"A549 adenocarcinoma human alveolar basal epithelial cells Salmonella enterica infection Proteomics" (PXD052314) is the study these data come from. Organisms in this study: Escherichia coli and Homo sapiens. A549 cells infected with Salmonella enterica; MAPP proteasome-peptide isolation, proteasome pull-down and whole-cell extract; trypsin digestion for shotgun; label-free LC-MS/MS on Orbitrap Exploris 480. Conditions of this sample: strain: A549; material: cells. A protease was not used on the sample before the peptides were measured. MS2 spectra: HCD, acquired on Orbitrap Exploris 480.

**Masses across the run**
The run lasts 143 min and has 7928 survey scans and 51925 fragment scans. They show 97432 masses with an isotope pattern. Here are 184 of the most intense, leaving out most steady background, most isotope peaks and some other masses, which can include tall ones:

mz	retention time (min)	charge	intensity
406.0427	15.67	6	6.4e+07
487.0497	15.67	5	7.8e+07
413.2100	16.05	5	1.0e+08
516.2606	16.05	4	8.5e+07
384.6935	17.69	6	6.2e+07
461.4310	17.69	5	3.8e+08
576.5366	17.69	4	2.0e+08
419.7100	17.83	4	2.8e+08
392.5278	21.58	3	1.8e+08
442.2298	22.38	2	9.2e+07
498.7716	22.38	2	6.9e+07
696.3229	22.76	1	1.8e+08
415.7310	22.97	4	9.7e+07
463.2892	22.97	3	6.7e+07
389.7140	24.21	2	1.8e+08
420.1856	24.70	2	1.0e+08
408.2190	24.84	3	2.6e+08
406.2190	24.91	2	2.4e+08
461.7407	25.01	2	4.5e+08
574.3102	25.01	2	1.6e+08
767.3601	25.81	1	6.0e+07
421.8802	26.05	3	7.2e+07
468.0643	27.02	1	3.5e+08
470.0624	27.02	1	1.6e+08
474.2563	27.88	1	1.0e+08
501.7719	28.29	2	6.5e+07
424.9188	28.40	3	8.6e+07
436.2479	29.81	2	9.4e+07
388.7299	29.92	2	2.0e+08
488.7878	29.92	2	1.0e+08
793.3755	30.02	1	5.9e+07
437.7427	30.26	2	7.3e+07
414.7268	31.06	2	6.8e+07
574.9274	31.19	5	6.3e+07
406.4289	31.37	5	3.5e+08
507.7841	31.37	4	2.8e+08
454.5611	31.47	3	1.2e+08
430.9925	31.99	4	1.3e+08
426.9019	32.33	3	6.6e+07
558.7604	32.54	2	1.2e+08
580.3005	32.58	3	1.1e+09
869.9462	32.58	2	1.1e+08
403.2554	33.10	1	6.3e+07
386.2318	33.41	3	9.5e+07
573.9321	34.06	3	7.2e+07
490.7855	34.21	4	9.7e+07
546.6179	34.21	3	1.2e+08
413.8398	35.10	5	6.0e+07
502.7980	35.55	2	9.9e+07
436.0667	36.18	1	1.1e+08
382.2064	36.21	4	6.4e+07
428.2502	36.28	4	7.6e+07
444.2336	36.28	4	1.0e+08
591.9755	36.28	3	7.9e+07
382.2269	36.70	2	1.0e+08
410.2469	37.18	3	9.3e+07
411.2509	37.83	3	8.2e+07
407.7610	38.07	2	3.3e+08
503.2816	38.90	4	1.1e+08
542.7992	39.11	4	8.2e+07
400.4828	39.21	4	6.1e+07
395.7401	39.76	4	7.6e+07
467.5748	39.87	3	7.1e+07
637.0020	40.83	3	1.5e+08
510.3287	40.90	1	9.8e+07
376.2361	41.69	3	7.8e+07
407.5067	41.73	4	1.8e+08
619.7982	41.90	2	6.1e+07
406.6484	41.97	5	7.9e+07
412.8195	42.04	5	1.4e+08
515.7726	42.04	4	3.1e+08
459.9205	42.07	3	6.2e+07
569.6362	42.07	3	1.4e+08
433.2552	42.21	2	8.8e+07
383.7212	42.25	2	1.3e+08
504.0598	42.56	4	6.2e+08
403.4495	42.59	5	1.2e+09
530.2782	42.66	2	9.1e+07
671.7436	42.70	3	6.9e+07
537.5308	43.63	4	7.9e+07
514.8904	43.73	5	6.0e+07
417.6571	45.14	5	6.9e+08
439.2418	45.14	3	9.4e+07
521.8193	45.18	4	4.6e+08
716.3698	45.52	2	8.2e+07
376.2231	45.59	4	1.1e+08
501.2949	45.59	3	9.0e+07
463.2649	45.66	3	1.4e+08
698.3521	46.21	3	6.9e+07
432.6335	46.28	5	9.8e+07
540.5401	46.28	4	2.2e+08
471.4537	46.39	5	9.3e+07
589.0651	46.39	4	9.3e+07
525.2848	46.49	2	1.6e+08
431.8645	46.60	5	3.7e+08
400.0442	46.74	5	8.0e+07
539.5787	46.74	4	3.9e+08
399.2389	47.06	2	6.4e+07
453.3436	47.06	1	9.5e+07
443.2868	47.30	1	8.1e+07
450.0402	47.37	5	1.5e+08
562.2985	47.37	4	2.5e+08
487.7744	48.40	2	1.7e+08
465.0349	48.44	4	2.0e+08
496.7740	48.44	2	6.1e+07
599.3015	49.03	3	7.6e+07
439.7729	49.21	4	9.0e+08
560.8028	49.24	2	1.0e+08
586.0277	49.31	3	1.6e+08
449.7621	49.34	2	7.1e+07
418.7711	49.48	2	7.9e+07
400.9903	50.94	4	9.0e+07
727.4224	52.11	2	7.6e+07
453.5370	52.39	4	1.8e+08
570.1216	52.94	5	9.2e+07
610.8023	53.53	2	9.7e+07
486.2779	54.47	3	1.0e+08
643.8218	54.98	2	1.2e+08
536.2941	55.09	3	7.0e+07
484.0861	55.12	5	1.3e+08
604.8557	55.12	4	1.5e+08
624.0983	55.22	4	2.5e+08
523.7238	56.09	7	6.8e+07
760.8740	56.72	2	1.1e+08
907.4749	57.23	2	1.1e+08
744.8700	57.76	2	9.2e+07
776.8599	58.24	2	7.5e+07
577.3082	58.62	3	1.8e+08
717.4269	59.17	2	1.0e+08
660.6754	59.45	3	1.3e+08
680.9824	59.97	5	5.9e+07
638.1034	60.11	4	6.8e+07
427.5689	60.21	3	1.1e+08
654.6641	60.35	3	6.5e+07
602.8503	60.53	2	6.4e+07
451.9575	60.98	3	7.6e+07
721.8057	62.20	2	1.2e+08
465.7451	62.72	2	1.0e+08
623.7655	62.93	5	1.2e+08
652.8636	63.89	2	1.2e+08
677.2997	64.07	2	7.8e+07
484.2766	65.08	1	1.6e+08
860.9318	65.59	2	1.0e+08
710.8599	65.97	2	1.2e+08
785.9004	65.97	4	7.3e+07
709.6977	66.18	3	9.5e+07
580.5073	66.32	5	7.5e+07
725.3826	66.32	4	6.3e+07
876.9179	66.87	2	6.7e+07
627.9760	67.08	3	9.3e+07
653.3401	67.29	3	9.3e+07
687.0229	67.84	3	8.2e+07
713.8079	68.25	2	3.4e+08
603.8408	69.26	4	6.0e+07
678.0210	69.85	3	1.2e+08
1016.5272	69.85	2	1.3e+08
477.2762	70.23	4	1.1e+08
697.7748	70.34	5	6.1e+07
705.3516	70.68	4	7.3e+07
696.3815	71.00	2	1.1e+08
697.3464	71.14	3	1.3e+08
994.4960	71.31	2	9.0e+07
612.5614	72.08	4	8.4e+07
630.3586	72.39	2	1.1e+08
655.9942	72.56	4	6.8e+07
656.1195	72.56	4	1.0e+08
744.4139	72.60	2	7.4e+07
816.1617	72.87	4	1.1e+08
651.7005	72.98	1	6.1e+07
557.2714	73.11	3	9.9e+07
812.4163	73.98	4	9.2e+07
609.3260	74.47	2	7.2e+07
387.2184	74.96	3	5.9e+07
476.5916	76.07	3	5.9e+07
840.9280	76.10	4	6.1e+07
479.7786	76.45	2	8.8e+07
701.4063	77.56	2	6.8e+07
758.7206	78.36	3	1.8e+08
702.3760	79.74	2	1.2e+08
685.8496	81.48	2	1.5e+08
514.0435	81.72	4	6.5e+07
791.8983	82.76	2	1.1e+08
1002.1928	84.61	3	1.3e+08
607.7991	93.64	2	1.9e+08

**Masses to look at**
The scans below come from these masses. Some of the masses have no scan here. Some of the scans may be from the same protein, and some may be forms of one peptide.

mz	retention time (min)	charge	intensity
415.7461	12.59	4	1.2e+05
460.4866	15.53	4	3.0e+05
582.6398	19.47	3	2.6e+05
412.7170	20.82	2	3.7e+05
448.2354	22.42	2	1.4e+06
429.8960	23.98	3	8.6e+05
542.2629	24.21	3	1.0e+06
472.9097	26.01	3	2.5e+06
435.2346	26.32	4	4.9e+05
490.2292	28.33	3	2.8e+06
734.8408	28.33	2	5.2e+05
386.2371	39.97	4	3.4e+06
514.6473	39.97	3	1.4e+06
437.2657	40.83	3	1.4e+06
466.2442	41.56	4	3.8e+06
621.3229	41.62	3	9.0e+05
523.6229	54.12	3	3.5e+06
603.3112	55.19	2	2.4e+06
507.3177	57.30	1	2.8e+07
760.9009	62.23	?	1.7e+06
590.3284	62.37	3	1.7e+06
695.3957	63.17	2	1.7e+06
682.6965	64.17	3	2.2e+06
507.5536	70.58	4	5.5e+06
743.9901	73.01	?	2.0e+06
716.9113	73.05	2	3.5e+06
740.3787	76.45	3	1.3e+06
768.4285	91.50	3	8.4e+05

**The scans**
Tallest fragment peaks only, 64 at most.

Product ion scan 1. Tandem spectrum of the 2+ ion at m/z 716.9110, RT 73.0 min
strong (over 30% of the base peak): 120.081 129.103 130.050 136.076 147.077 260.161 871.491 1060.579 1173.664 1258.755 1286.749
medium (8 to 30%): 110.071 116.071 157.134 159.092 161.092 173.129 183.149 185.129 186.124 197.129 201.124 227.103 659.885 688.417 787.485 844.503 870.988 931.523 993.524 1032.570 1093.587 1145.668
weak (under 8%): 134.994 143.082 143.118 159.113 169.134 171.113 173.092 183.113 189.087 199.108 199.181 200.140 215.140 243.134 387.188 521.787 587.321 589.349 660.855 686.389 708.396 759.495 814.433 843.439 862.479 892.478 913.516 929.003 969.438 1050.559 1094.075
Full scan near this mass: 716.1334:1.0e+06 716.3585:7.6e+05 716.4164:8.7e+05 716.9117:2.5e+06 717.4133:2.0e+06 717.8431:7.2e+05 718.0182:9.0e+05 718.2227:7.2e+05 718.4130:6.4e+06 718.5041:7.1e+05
Fragment matches: 147.077 = y1+ +Q | 260.161 = y2+ +I | 173.092 = b2+ +AT | 589.349 = b5+ +FLR | 688.417 = b6+ +V | 787.485 = b7+ +V | 844.503 = b8+ +G | 1060.579 = b10+ +SE | 1173.664 = b11+ +L | 1286.749 = b12+ +I | 130.050 = y1-NH3+ | 243.134 = y2-NH3+ | 521.787 = b10-H2O++ | 1145.668 = a11+ | 1258.755 = a12+ | 708.396 = parent-NH3++ | 387.188 = internal-GSEL | 120.081 = Imm-F
Proposed peptide: ATFLRVVGSELIQ
Chance of being right: 0.99
Protein: 26S proteasome regulatory subunit 4 (PSMC1, P62191)

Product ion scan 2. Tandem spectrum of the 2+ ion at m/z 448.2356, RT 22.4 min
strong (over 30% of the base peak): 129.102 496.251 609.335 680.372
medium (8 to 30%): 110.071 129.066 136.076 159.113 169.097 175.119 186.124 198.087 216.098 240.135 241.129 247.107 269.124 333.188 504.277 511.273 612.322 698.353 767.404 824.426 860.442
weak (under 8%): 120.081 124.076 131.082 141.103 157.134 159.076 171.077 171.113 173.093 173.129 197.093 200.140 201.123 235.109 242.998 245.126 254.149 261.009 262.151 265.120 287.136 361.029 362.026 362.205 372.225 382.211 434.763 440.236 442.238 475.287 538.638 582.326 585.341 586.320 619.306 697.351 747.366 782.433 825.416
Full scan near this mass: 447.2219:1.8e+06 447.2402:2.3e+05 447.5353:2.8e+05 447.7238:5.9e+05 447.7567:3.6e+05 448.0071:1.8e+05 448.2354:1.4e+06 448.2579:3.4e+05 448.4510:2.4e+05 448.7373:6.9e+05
Fragment matches: 175.119 = y1+ +R | 262.151 = y2+ +S | 333.188 = y3+ +A | 496.251 = y4+ +Y | 609.335 = y5+ +L | 680.372 = y6+ +A | 767.404 = y7+ +S | 824.426 = y8+ +G | 129.066 = b2+ +AG | 216.098 = b3+ +S | 287.136 = b4+ +A | 245.126 = y2-NH3+ | 198.087 = b3-H2O+ | 269.124 = b4-H2O+ | 382.211 = b5-H2O+ | 131.082 = internal-SA-CO | 159.076 = internal-SA | 235.109 = internal-YA | 136.076 = Imm-Y
Proposed peptide: AGSALYASR
Chance of being right: 0.99
Protein: Mannose-1-phosphate guanylyltransferase regulatory subunit alpha (GMPPA, Q96IJ6)

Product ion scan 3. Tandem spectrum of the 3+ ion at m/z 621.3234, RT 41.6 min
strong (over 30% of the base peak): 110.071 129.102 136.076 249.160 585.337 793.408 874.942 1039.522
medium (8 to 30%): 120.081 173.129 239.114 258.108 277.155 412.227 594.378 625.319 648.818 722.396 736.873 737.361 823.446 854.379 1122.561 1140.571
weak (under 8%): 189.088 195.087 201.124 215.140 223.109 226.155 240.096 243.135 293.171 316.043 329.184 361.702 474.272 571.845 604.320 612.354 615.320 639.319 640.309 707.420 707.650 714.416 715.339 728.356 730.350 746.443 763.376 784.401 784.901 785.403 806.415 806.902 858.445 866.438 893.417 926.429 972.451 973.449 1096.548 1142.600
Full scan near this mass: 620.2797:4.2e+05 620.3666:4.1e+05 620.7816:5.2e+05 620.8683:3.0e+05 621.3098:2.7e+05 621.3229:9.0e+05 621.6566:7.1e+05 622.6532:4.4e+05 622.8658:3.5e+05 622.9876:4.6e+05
Fragment matches: 585.337 = y5+ | 293.171 = y5++ | 722.396 = y6+ +H | 361.702 = y6++ | 823.446 = y7+ +T | 412.227 = y7++ | 736.873 = y12++ | 793.408 = y13++ +L | 874.942 = y14++ +Y | 277.155 = b2+ +LY | 1039.522 = b8+ | 1140.571 = b9+ +T | 639.319 = b10++ +H | 806.415 = y7-NH3+ | 728.356 = y12-NH3++ | 784.401 = y13-H2O++ | 784.901 = y13-NH3++ | 1122.561 = b9-H2O+ | 249.160 = a2+ | 615.320 = parent-H2O+++ | 173.129 = internal-LS-CO | 201.124 = internal-LS | 239.114 = internal-TH | 110.071 = Imm-H | 136.076 = Imm-Y | 785.403 = y13-NH3++ 13C
Proposed peptide: LYLSRYQDTHPERLA
Chance of being right: 0.90
Protein: Mannose-1-phosphate guanylyltransferase regulatory subunit alpha (GMPPA, Q96IJ6)

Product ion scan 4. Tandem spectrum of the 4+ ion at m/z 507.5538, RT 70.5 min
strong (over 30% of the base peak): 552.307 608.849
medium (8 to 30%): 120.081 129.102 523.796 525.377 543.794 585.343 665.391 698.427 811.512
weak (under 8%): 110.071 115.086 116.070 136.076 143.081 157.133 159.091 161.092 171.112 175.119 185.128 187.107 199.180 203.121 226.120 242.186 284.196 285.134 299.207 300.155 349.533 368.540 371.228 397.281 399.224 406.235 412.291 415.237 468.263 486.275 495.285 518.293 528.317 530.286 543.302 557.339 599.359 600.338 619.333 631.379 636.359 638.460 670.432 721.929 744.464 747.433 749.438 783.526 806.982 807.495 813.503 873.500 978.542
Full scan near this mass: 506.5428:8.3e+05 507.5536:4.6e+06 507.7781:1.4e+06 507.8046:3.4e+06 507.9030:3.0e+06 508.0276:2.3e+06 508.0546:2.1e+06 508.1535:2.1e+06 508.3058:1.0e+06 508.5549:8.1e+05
Fragment matches: 175.119 = y1+ +R | 636.359 = y5+ | 495.285 = y8++ +PQK | 523.796 = y9++ +G | 349.533 = y9+++ | 552.307 = y10++ +G | 368.540 = y10+++ | 608.849 = y11++ +I | 406.235 = y11+++ | 665.391 = y12++ +L | 721.929 = y13++ +I | 806.982 = y15++ +AV | 415.237 = b3+ +[Acetyl]-MLK | 486.275 = b4+ +A | 585.343 = b5+ +V | 698.427 = b6+ +I | 811.512 = b7+ +L | 619.333 = y5-NH3+ | 747.433 = y6-NH3+ | 543.302 = y10-H2O++ | 543.794 = y10-NH3++ | 600.338 = y11-NH3++ | 468.263 = b4-H2O+ | 670.432 = a6+ | 171.112 = internal-AV | 226.120 = internal-PQ | 242.186 = internal-LK | 284.196 = internal-AVI | 299.207 = internal-KAV | 397.281 = internal-AVIL | 412.291 = internal-LKAV | 120.081 = Imm-F
Proposed peptide: [Acetyl]-MLKAVILIGGPQKGTRFR
Chance of being right: 0.99
Protein: Mannose-1-phosphate guanylyltransferase regulatory subunit alpha (GMPPA, Q96IJ6)

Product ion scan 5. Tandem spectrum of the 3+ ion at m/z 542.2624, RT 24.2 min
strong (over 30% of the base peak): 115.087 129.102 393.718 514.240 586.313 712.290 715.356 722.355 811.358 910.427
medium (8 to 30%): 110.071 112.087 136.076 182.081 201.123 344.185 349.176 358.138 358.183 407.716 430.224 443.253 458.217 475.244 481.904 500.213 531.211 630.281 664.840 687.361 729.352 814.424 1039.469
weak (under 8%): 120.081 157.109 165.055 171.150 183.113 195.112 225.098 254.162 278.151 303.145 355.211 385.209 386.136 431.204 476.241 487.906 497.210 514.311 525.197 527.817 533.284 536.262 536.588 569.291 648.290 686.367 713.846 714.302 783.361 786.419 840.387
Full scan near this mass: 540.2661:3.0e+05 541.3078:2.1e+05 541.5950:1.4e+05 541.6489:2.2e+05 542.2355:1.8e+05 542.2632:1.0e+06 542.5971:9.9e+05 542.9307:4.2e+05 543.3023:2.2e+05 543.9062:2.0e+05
Fragment matches: 182.081 = y1+ +Y | 712.290 = y6+ | 811.358 = y7+ +V | 910.427 = y8+ +V | 1039.469 = y9+ +E | 254.162 = b2+ +RP | 355.211 = b3+ +T | 458.217 = b4+ +C | 586.313 = b5+ +K | 715.356 = b6+ +E | 358.183 = b6++ | 814.424 = b7+ +V | 407.716 = b7++ | 664.840 = b12++ | 722.355 = b13++ +D | 569.291 = b5-NH3+ | 349.176 = b6-H2O++ | 713.846 = b13-NH3++ | 430.224 = a4+ | 687.361 = a6+ | 536.262 = parent-H2O+++ | 536.588 = parent-NH3+++ | 112.087 = Imm-R-NH3 | 136.076 = Imm-Y
Proposed peptide: RPTCKEVVSRGDDY
Chance of being right: 0.99
Protein: Methionine aminopeptidase 2 (METAP2, P50579)

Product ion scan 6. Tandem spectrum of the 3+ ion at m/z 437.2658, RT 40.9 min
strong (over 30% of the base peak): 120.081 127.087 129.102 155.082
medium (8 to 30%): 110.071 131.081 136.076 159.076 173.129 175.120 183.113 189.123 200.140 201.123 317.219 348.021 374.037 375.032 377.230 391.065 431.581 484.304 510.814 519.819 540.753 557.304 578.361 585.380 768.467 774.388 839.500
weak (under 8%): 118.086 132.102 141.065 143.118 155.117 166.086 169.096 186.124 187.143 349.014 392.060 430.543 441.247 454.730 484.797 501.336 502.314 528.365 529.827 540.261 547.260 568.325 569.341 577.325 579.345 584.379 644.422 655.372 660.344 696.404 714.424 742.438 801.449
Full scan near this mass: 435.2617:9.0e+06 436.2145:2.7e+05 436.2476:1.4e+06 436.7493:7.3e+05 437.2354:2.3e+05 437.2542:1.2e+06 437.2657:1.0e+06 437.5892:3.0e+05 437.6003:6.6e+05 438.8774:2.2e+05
Fragment matches: 118.086 = y1+ +V | 189.123 = y2+ +A | 317.219 = y3+ +K | 501.336 = y5+ +LA | 529.827 = y11++ | 578.361 = y12++ +P | 155.082 = b2+ +GP | 127.087 = a2+ | 441.247 = internal-PGTGK
Proposed peptide: GPPGTGKTLLAKAV
Chance of being right: 0.90
Protein: 26S proteasome regulatory subunit 4 (PSMC1, P62191) (or a close relative)

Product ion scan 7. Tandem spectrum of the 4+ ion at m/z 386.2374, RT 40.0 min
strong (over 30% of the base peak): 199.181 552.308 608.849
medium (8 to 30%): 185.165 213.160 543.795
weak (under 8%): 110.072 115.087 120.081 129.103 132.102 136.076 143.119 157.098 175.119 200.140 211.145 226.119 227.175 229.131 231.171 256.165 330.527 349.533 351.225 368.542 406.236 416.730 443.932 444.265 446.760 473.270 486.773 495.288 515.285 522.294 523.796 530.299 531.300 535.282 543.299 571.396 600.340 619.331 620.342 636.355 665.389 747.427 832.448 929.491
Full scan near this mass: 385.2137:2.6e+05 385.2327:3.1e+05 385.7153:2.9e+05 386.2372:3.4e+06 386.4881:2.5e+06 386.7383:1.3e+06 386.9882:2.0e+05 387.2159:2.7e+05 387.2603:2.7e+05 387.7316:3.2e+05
Compared with scan 4, this peptide measures about 485.27 Da lighter. The peaks in common include that scan's y8++, y9++, y9+++, y10++, y10+++, y11++, y11+++ and y12++. Shifted by that mass: that scan's b6+ to 213.160 (b2+ here).
Fragment matches: 175.119 = y1+ +R | 636.355 = y5+ | 446.760 = y7++ +QK | 495.288 = y8++ +P | 330.527 = y8+++ | 523.796 = y9++ +G | 349.533 = y9+++ | 552.308 = y10++ +G | 368.542 = y10+++ | 608.849 = y11++ +I | 406.236 = y11+++ | 665.389 = y12++ +L | 443.932 = y12+++ | 213.160 = b2+ +VI | 619.331 = y5-NH3+ | 747.427 = y6-NH3+ | 486.773 = y8-NH3++ | 515.285 = y9-NH3++ | 543.299 = y10-H2O++ | 543.795 = y10-NH3++ | 600.340 = y11-NH3++ | 185.165 = a2+ | 199.181 = internal-IL-CO | 226.119 = internal-PQ | 227.175 = internal-IL | 120.081 = Imm-F | 444.265 = y12+++ 13C
Proposed peptide: VILIGGPQKGTRFR
Chance of being right: 0.99
Protein: Mannose-1-phosphate guanylyltransferase regulatory subunit alpha (GMPPA, Q96IJ6)

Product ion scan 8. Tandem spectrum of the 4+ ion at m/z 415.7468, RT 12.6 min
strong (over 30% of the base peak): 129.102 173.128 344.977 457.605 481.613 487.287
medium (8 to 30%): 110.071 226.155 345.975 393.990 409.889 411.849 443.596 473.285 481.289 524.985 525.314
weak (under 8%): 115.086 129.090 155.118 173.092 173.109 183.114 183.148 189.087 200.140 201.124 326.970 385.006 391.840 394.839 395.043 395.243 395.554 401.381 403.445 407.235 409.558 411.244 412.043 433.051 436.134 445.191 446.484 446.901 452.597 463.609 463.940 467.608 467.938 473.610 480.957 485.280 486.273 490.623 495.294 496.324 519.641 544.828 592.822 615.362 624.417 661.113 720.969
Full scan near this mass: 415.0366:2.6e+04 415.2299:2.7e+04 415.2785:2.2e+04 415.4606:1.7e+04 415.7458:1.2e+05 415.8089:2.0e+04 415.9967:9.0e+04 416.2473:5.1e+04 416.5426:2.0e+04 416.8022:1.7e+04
Fragment matches: no ion series assigned
Proposed peptide: not identified

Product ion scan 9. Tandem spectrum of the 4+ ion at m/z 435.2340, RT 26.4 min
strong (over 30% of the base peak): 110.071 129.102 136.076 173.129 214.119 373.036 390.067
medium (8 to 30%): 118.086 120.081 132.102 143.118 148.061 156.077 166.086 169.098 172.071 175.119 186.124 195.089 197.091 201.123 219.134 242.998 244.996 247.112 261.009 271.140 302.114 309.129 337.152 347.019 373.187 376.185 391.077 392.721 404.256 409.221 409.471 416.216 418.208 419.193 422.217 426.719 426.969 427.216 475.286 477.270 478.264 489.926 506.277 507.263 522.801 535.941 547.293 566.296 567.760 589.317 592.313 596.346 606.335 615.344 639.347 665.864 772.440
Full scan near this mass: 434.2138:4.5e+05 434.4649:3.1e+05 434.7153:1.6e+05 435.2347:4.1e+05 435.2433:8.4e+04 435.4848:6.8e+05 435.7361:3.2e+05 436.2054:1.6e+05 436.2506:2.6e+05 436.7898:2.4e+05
Fragment matches: 118.086 = y1+ +V | 219.134 = y2+ +T | 404.256 = y4+ +GK | 475.286 = y5+ +A | 522.801 = y9++ | 615.344 = y11++ +GQ | 477.270 = y13+++ +SI | 172.071 = b2+ +NG | 309.129 = b3+ +H | 507.263 = b14+++ | 201.123 = y2-H2O+ | 606.335 = y11-H2O++ | 110.071 = Imm-H | 136.076 = Imm-Y
Proposed peptide: NGHSIGQYRIHAGKTV
Chance of being right: 0.99
Protein: Methionine aminopeptidase 2 (METAP2, P50579)

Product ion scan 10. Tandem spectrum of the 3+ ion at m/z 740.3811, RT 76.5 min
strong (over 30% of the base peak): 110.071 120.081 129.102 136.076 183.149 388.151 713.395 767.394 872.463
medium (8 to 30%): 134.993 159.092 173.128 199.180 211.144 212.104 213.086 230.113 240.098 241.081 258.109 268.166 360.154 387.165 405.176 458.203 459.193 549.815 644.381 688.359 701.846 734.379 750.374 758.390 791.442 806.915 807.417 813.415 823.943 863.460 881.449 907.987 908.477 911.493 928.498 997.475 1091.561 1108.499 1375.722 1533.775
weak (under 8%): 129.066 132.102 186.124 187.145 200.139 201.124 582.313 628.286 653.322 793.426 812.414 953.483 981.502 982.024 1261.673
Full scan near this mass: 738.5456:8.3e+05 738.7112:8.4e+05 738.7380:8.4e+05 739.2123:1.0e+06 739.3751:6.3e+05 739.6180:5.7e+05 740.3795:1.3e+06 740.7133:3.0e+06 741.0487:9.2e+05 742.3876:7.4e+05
Fragment matches: 132.102 = y1+ +L | 644.381 = y5+ | 791.442 = y6+ +F | 928.498 = y7+ +H | 1091.561 = y8+ +Y | 1261.673 = y10+ +GL | 1375.722 = y12+ +GG | 688.359 = y12++ | 1533.775 = y14+ +GT | 767.394 = y14++ | 823.943 = y15++ +L | 872.463 = y16++ +P | 907.987 = y17++ +A | 981.502 = y18++ +F | 258.109 = b2+ +QE | 405.176 = b3+ +F | 758.390 = y14-H2O++ | 863.460 = y16-H2O++ | 240.098 = b2-H2O+ | 241.081 = b2-NH3+ | 387.165 = b3-H2O+ | 388.151 = b3-NH3+ | 458.203 = b4-H2O+ | 459.193 = b4-NH3+ | 997.475 = b11-H2O+ | 230.113 = a2+ | 734.379 = parent-H2O+++ | 183.149 = internal-PL-CO | 211.144 = internal-PL | 268.166 = internal-PLG | 110.071 = Imm-H | 120.081 = Imm-F | 136.076 = Imm-Y
Proposed peptide: QEFAPLGTGGGLYHFRDQIL
Chance of being right: 0.99
Protein: Mannose-1-phosphate guanylyltransferase regulatory subunit alpha (GMPPA, Q96IJ6)

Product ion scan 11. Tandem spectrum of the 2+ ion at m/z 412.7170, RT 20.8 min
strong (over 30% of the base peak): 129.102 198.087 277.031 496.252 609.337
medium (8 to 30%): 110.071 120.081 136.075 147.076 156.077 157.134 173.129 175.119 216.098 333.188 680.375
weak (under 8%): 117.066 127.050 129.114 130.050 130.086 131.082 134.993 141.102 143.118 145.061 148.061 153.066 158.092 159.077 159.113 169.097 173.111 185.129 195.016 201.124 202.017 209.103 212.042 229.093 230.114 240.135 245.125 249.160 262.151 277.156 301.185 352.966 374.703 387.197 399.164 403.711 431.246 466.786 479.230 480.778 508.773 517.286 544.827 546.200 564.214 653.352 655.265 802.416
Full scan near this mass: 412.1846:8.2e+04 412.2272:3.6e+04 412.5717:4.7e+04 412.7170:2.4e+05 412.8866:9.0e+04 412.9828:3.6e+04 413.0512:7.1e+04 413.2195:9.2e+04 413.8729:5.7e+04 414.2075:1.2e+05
Relative to scan 2, the neutral mass is about 71.04 Da lighter. Recurring here: scan 2's y1+, y2+, y3+, y4+, y5+ and y6+. Moved by the same mass: that scan's b3+ to 145.061 (b2+ here), b4+ to 216.098 (b3+ here).
Fragment matches: 175.119 = y1+ +R | 262.151 = y2+ +S | 333.188 = y3+ +A | 496.252 = y4+ +Y | 609.337 = y5+ +L | 680.375 = y6+ +A | 145.061 = b2+ +GS | 216.098 = b3+ +A | 158.092 = y1-NH3+ | 245.125 = y2-NH3+ | 479.230 = y4-NH3+ | 127.050 = b2-H2O+ | 198.087 = b3-H2O+ | 117.066 = a2+ | 403.711 = parent-H2O++ | 131.082 = internal-SA-CO | 157.134 = internal-AL-CO | 159.077 = internal-SA | 185.129 = internal-AL | 249.160 = internal-LY-CO | 277.156 = internal-LY | 129.114 = Imm-R | 136.075 = Imm-Y
Proposed peptide: GSALYASR
Chance of being right: 0.99
Protein: Mannose-1-phosphate guanylyltransferase regulatory subunit alpha (GMPPA, Q96IJ6)

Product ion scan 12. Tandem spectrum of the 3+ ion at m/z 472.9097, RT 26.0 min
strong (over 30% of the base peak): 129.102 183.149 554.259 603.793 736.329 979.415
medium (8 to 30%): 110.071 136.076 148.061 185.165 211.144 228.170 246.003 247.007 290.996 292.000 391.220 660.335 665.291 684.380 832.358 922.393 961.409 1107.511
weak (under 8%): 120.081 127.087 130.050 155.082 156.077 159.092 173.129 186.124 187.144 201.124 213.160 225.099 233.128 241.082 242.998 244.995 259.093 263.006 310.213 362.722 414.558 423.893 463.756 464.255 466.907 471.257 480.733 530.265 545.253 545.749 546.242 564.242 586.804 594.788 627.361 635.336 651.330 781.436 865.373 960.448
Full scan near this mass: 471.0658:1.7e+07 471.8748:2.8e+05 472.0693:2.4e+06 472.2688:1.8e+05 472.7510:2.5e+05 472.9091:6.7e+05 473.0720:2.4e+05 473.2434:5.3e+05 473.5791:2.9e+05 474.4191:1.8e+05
Fragment matches: 148.061 = y1+ +E | 564.242 = y4+ +RME | 665.291 = y5+ +T | 736.329 = y6+ +A | 865.373 = y7+ +E | 922.393 = y8+ +G | 979.415 = y9+ +G | 1107.511 = y10+ +K | 554.259 = y10++ | 603.793 = y11++ +V | 660.335 = y12++ +I | 211.144 = b2+ +PI | 310.213 = b3+ +V | 635.336 = b12++ | 130.050 = y1-H2O+ | 259.093 = y2-H2O+ | 961.409 = y9-H2O+ | 545.253 = y10-H2O++ | 545.749 = y10-NH3++ | 594.788 = y11-H2O++ | 651.330 = y12-H2O++ | 183.149 = a2+ | 466.907 = parent-H2O+++ | 185.165 = internal-IV-CO | 186.124 = internal-KG | 213.160 = internal-IV | 228.170 = internal-VK
Proposed peptide: PIVKGGEATRMEE
Chance of being right: 0.99
Protein: Methionine aminopeptidase 2 (METAP2, P50579)

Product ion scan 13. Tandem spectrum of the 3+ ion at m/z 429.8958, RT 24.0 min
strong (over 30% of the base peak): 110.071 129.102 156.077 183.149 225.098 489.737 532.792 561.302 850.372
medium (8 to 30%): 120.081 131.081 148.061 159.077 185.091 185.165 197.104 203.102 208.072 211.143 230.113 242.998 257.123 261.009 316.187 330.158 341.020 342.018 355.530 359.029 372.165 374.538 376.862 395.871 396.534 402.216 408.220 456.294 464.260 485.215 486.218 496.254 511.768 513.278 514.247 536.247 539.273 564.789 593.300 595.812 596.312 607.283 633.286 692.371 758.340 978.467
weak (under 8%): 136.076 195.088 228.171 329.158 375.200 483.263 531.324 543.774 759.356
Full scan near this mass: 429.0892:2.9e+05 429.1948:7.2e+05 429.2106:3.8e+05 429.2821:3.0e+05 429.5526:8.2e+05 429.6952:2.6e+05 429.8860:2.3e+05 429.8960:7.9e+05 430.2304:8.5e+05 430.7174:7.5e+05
Relative to scan 12, this peptide measures about 129.04 Da lighter. Recurring here: scan 12's b2+ and y1+. Moved by the same mass, divided by the ion's charge: that scan's y5+ to 536.247 (y4+ here), y6+ to 607.283 (y5+ here), y9+ to 850.372 (y8+ here), y10+ to 978.467 (y9+ here), y10++ to 489.737 (y9++ here).
Fragment matches: 148.061 = y1+ +E | 536.247 = y4+ +TRM | 607.283 = y5+ +A | 850.372 = y8+ +GGE | 978.467 = y9+ +K | 489.737 = y9++ | 539.273 = y10++ +V | 595.812 = y11++ +I | 211.143 = b2+ +PI | 183.149 = a2+ | 596.312 = y11++ 13C
Proposed peptide: PIVKGGEATRME
Chance of being right: 0.99
Protein: Methionine aminopeptidase 2 (METAP2, P50579)

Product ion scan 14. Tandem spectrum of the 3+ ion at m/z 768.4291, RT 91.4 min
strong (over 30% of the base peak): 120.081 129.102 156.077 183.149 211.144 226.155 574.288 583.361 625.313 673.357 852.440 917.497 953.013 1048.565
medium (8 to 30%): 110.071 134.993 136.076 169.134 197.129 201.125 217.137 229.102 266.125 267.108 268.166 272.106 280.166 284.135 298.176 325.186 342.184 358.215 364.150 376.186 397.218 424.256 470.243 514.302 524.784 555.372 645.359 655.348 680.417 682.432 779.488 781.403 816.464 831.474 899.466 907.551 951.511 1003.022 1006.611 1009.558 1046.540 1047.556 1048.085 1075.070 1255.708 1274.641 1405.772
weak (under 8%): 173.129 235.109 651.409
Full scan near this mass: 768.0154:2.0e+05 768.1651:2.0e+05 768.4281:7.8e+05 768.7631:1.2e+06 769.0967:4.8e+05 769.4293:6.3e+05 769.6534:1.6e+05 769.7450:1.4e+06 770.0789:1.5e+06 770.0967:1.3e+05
Fragment matches: 156.077 = y1+ +H | 284.135 = y2+ +Q | 397.218 = y3+ +I | 625.313 = y5+ +PM | 781.403 = y7+ +GV | 852.440 = y8+ +A | 951.511 = y9+ +V | 1048.565 = y10+ +P | 524.784 = y10++ | 1405.772 = y13+ +PLF | 211.144 = b2+ +PL | 298.176 = b3+ +S | 574.288 = b5+ +FE | 673.357 = b6+ +V | 1255.708 = b11+ | 266.125 = y2-H2O+ | 267.108 = y2-NH3+ | 280.166 = b3-H2O+ | 655.348 = b6-H2O+ | 831.474 = b16-NH3++ | 183.149 = a2+ | 645.359 = a6+ | 169.134 = internal-VP-CO | 173.129 = internal-LS-CO | 197.129 = internal-VP | 201.125 = internal-LS | 226.155 = internal-PK | 229.102 = internal-PM | 235.109 = internal-SF | 268.166 = internal-PVA | 325.186 = internal-PVAG | 342.184 = internal-PMI | 358.215 = internal-PLF | 364.150 = internal-SFE | 376.186 = internal-FEV | 424.256 = internal-PVAGV | 470.243 = internal-PMIQ | 583.361 = internal-PKPLF | 680.417 = internal-PKPLFP | 110.071 = Imm-H | 120.081 = Imm-F
Proposed peptide: PLSFEVPKPLFPVAGVPMIQH
Chance of being right: 0.99
Protein: Mannose-1-phosphate guanylyltransferase regulatory subunit alpha (GMPPA, Q96IJ6)

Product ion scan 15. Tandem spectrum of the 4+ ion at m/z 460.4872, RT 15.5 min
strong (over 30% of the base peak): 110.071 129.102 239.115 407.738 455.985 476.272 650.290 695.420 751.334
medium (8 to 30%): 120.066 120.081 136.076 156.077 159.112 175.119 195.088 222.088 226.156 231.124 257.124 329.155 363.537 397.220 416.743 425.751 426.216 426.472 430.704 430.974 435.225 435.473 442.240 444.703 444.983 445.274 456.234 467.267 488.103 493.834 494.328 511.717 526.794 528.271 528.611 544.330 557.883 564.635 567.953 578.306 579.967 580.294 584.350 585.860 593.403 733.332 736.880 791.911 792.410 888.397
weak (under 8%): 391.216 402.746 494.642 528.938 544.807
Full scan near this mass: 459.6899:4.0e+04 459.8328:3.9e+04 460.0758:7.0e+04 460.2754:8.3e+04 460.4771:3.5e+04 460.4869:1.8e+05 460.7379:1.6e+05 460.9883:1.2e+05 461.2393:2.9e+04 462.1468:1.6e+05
Fragment matches: 120.066 = y1+ +T | 257.124 = y2+ +H | 476.272 = y8++ | 544.807 = y9++ +H | 363.537 = y9+++ | 397.220 = y10+++ +T | 650.290 = b5+ | 751.334 = b6+ +T | 888.397 = b7+ +H | 444.703 = b7++ | 329.155 = b8+++ +P | 791.911 = b13++ | 528.271 = b13+++ | 239.115 = y2-H2O+ | 467.267 = y8-H2O++ | 733.332 = b6-H2O+ | 455.985 = parent-H2O++++ | 456.234 = parent-NH3++++ | 695.420 = internal-PERLAK | 110.071 = Imm-H | 136.076 = Imm-Y | 792.410 = b13++ 13C
Proposed peptide: SRYQDTHPERLAKHT
Chance of being right: 0.90
Protein: Mannose-1-phosphate guanylyltransferase regulatory subunit alpha (GMPPA, Q96IJ6)

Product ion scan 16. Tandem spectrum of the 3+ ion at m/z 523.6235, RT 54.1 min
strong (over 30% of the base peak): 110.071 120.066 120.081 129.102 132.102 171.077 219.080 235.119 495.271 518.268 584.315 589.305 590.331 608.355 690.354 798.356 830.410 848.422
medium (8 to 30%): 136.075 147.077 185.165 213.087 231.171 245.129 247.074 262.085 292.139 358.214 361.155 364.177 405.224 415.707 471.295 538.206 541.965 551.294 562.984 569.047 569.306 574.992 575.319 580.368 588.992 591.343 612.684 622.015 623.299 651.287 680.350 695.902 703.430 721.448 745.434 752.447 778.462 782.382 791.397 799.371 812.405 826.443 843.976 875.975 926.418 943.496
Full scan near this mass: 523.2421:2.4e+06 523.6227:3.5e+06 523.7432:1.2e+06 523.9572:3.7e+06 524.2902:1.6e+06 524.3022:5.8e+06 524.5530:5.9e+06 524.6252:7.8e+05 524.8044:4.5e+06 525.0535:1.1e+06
Fragment matches: 147.077 = y1+ +Q | 518.268 = y4+ +NRT | 589.305 = y5+ +A | 690.354 = y6+ +T | 791.397 = y7+ +T | 848.422 = y8+ +G | 235.119 = b2+ +HP | 495.271 = b4+ +FL | 608.355 = b5+ +L | 778.462 = b7+ +LG | 830.410 = y8-H2O+ | 415.707 = y8-H2O++ | 943.496 = y9-H2O+ | 364.177 = b3-H2O+ | 703.430 = b6-H2O+ | 245.129 = internal-PF | 358.214 = internal-PFL | 471.295 = internal-PFLL | 110.071 = Imm-H | 120.081 = Imm-F
Proposed peptide: HPFLLLGTTANRTQ
Chance of being right: 0.99
Protein: Mannose-1-phosphate guanylyltransferase regulatory subunit alpha (GMPPA, Q96IJ6)

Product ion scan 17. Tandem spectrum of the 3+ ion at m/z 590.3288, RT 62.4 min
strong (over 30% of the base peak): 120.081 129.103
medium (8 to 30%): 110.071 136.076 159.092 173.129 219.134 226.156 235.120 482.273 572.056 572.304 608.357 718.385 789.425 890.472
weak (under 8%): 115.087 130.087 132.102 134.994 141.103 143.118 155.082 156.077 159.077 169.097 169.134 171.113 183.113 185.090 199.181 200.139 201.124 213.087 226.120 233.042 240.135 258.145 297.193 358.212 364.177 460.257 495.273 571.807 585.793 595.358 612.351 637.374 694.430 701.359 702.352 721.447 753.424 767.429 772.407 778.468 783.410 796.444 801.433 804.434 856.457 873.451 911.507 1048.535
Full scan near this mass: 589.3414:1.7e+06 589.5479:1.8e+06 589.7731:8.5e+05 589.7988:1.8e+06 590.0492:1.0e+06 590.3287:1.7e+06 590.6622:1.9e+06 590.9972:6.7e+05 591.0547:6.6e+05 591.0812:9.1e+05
Compared with scan 16, the neutral mass is about 200.12 Da heavier. The peaks in common include scan 16's b2+, b4+, b5+ and b7+. Moved by the same mass: scan 16's y4+ to 718.385 (y6+ here), y5+ to 789.425 (y7+ here), y6+ to 890.472 (y8+ here), y8+ to 1048.535 (y10+ here).
Fragment matches: 132.102 = y1+ +L | 219.134 = y2+ +S | 718.385 = y6+ | 789.425 = y7+ +A | 890.472 = y8+ +T | 1048.535 = y10+ +GT | 235.120 = b2+ +HP | 495.273 = b4+ +FL | 608.357 = b5+ +L | 721.447 = b6+ +L | 778.468 = b7+ +G | 201.124 = y2-H2O+ | 701.359 = y6-NH3+ | 873.451 = y8-NH3+ | 572.304 = y11-H2O++ | 364.177 = b3-H2O+ | 358.212 = internal-PFL | 110.071 = Imm-H | 120.081 = Imm-F
Proposed peptide: HPFLLLGTTANRTQSL
Chance of being right: 0.99
Protein: Mannose-1-phosphate guanylyltransferase regulatory subunit alpha (GMPPA, Q96IJ6)

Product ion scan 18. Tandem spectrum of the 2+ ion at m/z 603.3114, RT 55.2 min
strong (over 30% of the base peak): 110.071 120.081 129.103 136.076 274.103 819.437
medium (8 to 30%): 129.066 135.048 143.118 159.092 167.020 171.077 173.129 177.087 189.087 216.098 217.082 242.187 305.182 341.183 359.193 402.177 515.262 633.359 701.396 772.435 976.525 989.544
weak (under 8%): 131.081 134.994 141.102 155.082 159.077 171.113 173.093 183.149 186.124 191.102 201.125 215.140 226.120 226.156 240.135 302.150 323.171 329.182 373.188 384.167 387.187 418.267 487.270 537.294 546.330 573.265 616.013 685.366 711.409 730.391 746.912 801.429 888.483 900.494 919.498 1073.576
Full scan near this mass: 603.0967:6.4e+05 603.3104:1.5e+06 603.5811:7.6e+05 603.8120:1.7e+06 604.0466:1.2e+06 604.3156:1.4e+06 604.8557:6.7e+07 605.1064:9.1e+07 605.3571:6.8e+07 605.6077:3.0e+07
Fragment matches: 177.087 = y2+ +SA | 305.182 = y3+ +K | 418.267 = y4+ +I | 546.330 = y5+ +Q | 633.359 = y6+ +S | 819.437 = y7+ +W | 989.544 = y9+ +GI | 217.082 = b2+ +TD | 274.103 = b3+ +G | 387.187 = b4+ +I | 573.265 = b5+ +W | 159.077 = y2-H2O+ | 801.429 = y7-H2O+ | 189.087 = a2+ | 359.193 = a4+ | 329.182 = internal-SQI | 384.167 = internal-WSQ-H2O | 402.177 = internal-WSQ | 515.262 = internal-IWSQ | 159.092 = Imm-W
Proposed peptide: TDGIWSQIKSA
Chance of being right: 0.99
Protein: Mannose-1-phosphate guanylyltransferase regulatory subunit alpha (GMPPA, Q96IJ6)

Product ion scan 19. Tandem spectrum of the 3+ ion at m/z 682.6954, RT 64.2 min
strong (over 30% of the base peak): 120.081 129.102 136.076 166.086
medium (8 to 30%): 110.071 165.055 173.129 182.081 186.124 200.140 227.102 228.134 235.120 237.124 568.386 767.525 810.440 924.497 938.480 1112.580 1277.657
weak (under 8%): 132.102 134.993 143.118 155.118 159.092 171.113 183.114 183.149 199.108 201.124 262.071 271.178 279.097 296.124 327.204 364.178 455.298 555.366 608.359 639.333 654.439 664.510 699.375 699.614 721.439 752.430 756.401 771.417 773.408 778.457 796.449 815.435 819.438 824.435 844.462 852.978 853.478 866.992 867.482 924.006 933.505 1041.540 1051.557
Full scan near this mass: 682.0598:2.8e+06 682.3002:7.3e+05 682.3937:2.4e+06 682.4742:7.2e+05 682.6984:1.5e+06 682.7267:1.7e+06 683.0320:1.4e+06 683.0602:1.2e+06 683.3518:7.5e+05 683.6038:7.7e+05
Against scan 17, this peptide measures about 277.10 Da heavier. Shared peaks include that scan's b2+, b5+, b6+ and b7+.
Fragment matches: 182.081 = y1+ +Y | 296.124 = y2+ +N | 235.120 = b2+ +HP | 608.359 = b5+ +FLL | 721.439 = b6+ +L | 778.457 = b7+ +G | 819.438 = b15++ | 279.097 = y2-NH3+ | 824.435 = y15-NH3++ | 364.178 = b3-H2O+ | 810.440 = b15-H2O++ | 866.992 = b16-H2O++ | 867.482 = b16-NH3++ | 924.006 = b17-H2O++ | 924.497 = b17-NH3++ | 110.071 = Imm-H | 120.081 = Imm-F | 136.076 = Imm-Y
Proposed peptide: HPFLLLGTTANRTQSLNY
Chance of being right: 0.90
Protein: Mannose-1-phosphate guanylyltransferase regulatory subunit alpha (GMPPA, Q96IJ6)

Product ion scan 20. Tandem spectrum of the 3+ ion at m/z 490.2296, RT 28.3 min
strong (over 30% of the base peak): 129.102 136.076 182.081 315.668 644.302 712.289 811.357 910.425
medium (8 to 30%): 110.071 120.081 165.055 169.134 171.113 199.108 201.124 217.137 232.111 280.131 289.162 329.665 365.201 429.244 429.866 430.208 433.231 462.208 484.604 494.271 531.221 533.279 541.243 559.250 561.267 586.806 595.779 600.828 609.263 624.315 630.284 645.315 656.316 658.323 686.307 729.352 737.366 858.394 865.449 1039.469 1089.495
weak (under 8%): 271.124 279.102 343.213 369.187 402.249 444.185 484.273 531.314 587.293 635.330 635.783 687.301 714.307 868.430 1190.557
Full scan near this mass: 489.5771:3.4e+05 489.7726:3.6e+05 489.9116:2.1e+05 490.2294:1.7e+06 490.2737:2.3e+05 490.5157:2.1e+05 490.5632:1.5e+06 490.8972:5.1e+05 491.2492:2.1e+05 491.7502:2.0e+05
Relative to scan 5, this peptide measures about 156.10 Da lighter. The peaks in common include that scan's y1+, y6+, y7+, y8+ and y9+. Moved by the same mass, divided by the ion's charge: that scan's b3+ to 199.108 (b2+ here), b5+ to 430.208 (b4+ here), b6+ to 559.250 (b5+ here), b6++ to 280.131 (b5++ here), b7+ to 658.323 (b6+ here).
Fragment matches: 182.081 = y1+ +Y | 712.289 = y6+ | 811.357 = y7+ +V | 910.425 = y8+ +V | 1039.469 = y9+ +E | 635.783 = y11++ +CK | 686.307 = y12++ +T | 199.108 = b2+ +PT | 430.208 = b4+ +CK | 559.250 = b5+ +E | 280.131 = b5++ | 658.323 = b6+ +V | 329.665 = b6++ | 644.302 = b12++ | 541.243 = b5-H2O+ | 271.124 = b5-H2O++ | 171.113 = a2+ | 232.111 = internal-CK | 444.185 = internal-RGDD | 136.076 = Imm-Y
Proposed peptide: PTCKEVVSRGDDY
Chance of being right: 0.99
Protein: Methionine aminopeptidase 2 (METAP2, P50579)

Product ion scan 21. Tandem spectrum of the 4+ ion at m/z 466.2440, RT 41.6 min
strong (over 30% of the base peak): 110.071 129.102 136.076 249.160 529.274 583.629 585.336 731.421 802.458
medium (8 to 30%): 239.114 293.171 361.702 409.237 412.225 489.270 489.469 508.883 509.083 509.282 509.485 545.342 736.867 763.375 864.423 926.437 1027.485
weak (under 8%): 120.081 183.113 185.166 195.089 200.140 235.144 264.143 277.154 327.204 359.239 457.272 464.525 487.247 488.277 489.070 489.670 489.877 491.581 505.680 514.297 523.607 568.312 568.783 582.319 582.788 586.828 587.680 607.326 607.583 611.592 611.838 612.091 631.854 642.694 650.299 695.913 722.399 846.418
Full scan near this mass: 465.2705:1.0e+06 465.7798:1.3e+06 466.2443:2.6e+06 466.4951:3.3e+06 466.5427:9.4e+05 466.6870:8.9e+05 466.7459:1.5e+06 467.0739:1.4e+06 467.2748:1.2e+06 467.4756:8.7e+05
The same neutral mass as scan 3, in a different charge state and at about the same time. Shared peaks include that scan's b2+, y5+, y5++, y6+, y6++, y7++ and y12++.
Fragment matches: 359.239 = y3+ +RLA | 488.277 = y4+ +E | 585.336 = y5+ +P | 293.171 = y5++ | 722.399 = y6+ +H | 361.702 = y6++ | 412.225 = y7++ +T | 736.867 = y12++ | 491.581 = y12+++ | 529.274 = y13+++ +L | 583.629 = y14+++ +Y | 277.154 = b2+ +LY | 568.312 = y5-NH3+ | 249.160 = a2+ | 239.114 = internal-TH | 110.071 = Imm-H | 136.076 = Imm-Y
Proposed peptide: LYLSRYQDTHPERLA
Chance of being right: 0.99
Protein: Mannose-1-phosphate guanylyltransferase regulatory subunit alpha (GMPPA, Q96IJ6)

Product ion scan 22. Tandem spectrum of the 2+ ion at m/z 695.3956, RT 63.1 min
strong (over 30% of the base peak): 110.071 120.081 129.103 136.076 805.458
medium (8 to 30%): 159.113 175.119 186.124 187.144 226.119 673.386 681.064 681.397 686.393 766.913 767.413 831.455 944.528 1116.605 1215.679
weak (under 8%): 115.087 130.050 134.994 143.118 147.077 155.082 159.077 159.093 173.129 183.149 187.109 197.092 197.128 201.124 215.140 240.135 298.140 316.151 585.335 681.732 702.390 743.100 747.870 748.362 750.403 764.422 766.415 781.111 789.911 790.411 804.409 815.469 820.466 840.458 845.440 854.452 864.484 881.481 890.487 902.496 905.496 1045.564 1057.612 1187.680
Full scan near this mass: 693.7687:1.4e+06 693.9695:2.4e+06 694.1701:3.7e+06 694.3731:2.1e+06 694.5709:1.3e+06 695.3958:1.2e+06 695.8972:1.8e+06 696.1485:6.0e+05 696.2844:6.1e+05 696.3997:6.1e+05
Fragment matches: 175.119 = y1+ +R | 805.458 = y7+ | 316.151 = b3+ +[Acetyl]-TAT | 585.335 = b5+ +LR | 1045.564 = b9+ | 1116.605 = b10+ +A | 1215.679 = b11+ +V | 944.528 = y8-NH3+ | 1057.612 = y9-NH3+ | 197.092 = b2-H2O+ | 298.140 = b3-H2O+ | 187.109 = a2+ | 1187.680 = a11+ | 686.393 = parent-H2O++ | 136.076 = Imm-Y
Proposed peptide: [Acetyl]-TATLRPYLSAVR
Chance of being right: 0.95
Protein: Actin-related protein 2/3 complex subunit 4 (ARPC4, P59998)

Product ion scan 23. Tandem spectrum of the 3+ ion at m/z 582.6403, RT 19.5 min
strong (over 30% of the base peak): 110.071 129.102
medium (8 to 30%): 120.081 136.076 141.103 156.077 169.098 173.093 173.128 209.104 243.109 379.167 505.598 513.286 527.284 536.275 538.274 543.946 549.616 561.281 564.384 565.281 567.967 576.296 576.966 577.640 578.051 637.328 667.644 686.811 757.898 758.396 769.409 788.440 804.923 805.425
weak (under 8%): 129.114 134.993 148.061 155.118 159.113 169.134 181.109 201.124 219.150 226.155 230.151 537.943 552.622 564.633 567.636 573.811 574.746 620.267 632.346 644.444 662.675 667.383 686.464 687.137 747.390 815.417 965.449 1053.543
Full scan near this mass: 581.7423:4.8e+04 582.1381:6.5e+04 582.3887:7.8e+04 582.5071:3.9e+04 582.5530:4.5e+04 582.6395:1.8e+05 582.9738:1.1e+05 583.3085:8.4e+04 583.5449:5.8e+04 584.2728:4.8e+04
Fragment matches: no ion series assigned
Proposed peptide: unassigned

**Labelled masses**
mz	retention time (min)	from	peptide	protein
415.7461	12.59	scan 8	no label	-
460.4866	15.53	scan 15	SRYQDTHPERLAKHT	GMPPA
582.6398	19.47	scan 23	no label	-
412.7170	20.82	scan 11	GSALYASR	GMPPA
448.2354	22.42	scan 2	AGSALYASR	GMPPA
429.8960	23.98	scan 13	PIVKGGEATRME	METAP2
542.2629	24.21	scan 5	RPTCKEVVSRGDDY	METAP2
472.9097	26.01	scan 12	PIVKGGEATRMEE	METAP2
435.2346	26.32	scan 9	NGHSIGQYRIHAGKTV	METAP2
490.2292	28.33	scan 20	PTCKEVVSRGDDY	METAP2
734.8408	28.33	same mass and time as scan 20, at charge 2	PTCKEVVSRGDDY	METAP2
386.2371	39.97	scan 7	VILIGGPQKGTRFR	GMPPA
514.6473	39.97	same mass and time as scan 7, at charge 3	VILIGGPQKGTRFR	GMPPA
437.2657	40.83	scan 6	GPPGTGKTLLAKAV	PSMC1 (or a close relative)
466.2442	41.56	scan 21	LYLSRYQDTHPERLA	GMPPA
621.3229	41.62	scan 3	LYLSRYQDTHPERLA	GMPPA
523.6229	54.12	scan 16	HPFLLLGTTANRTQ	GMPPA
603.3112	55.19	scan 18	TDGIWSQIKSA	GMPPA
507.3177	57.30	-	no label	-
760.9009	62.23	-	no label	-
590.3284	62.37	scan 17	HPFLLLGTTANRTQSL	GMPPA
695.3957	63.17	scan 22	[Acetyl]-TATLRPYLSAVR	ARPC4
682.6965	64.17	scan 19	HPFLLLGTTANRTQSLNY	GMPPA
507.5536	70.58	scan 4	[Acetyl]-MLKAVILIGGPQKGTRFR	GMPPA
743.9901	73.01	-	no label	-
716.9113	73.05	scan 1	ATFLRVVGSELIQ	PSMC1
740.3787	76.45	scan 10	QEFAPLGTGGGLYHFRDQIL	GMPPA
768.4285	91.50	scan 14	PLSFEVPKPLFPVAGVPMIQH	GMPPA

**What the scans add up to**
- Scans 1 and 6: 2 peptides of 26S proteasome regulatory subunit 4 (PSMC1, P62191). These scans cover residues 226-239 and 245-257 of its 440 residues. 1 of the peptides could also come from a close relative.
- Scans 2, 3, 4, 7, 10, 11, 14, 15, 16, 17, 18, 19 and 21: 12 peptides of Mannose-1-phosphate guanylyltransferase regulatory subunit alpha (GMPPA, Q96IJ6). These scans cover residues 1-39, 84-103, 135-152 and 241-277 of its 420 residues.
- Scans 5, 9, 12, 13 and 20: 5 peptides of Methionine aminopeptidase 2 (METAP2, P50579). These scans cover residues 329-357 and 465-478 of its 478 residues.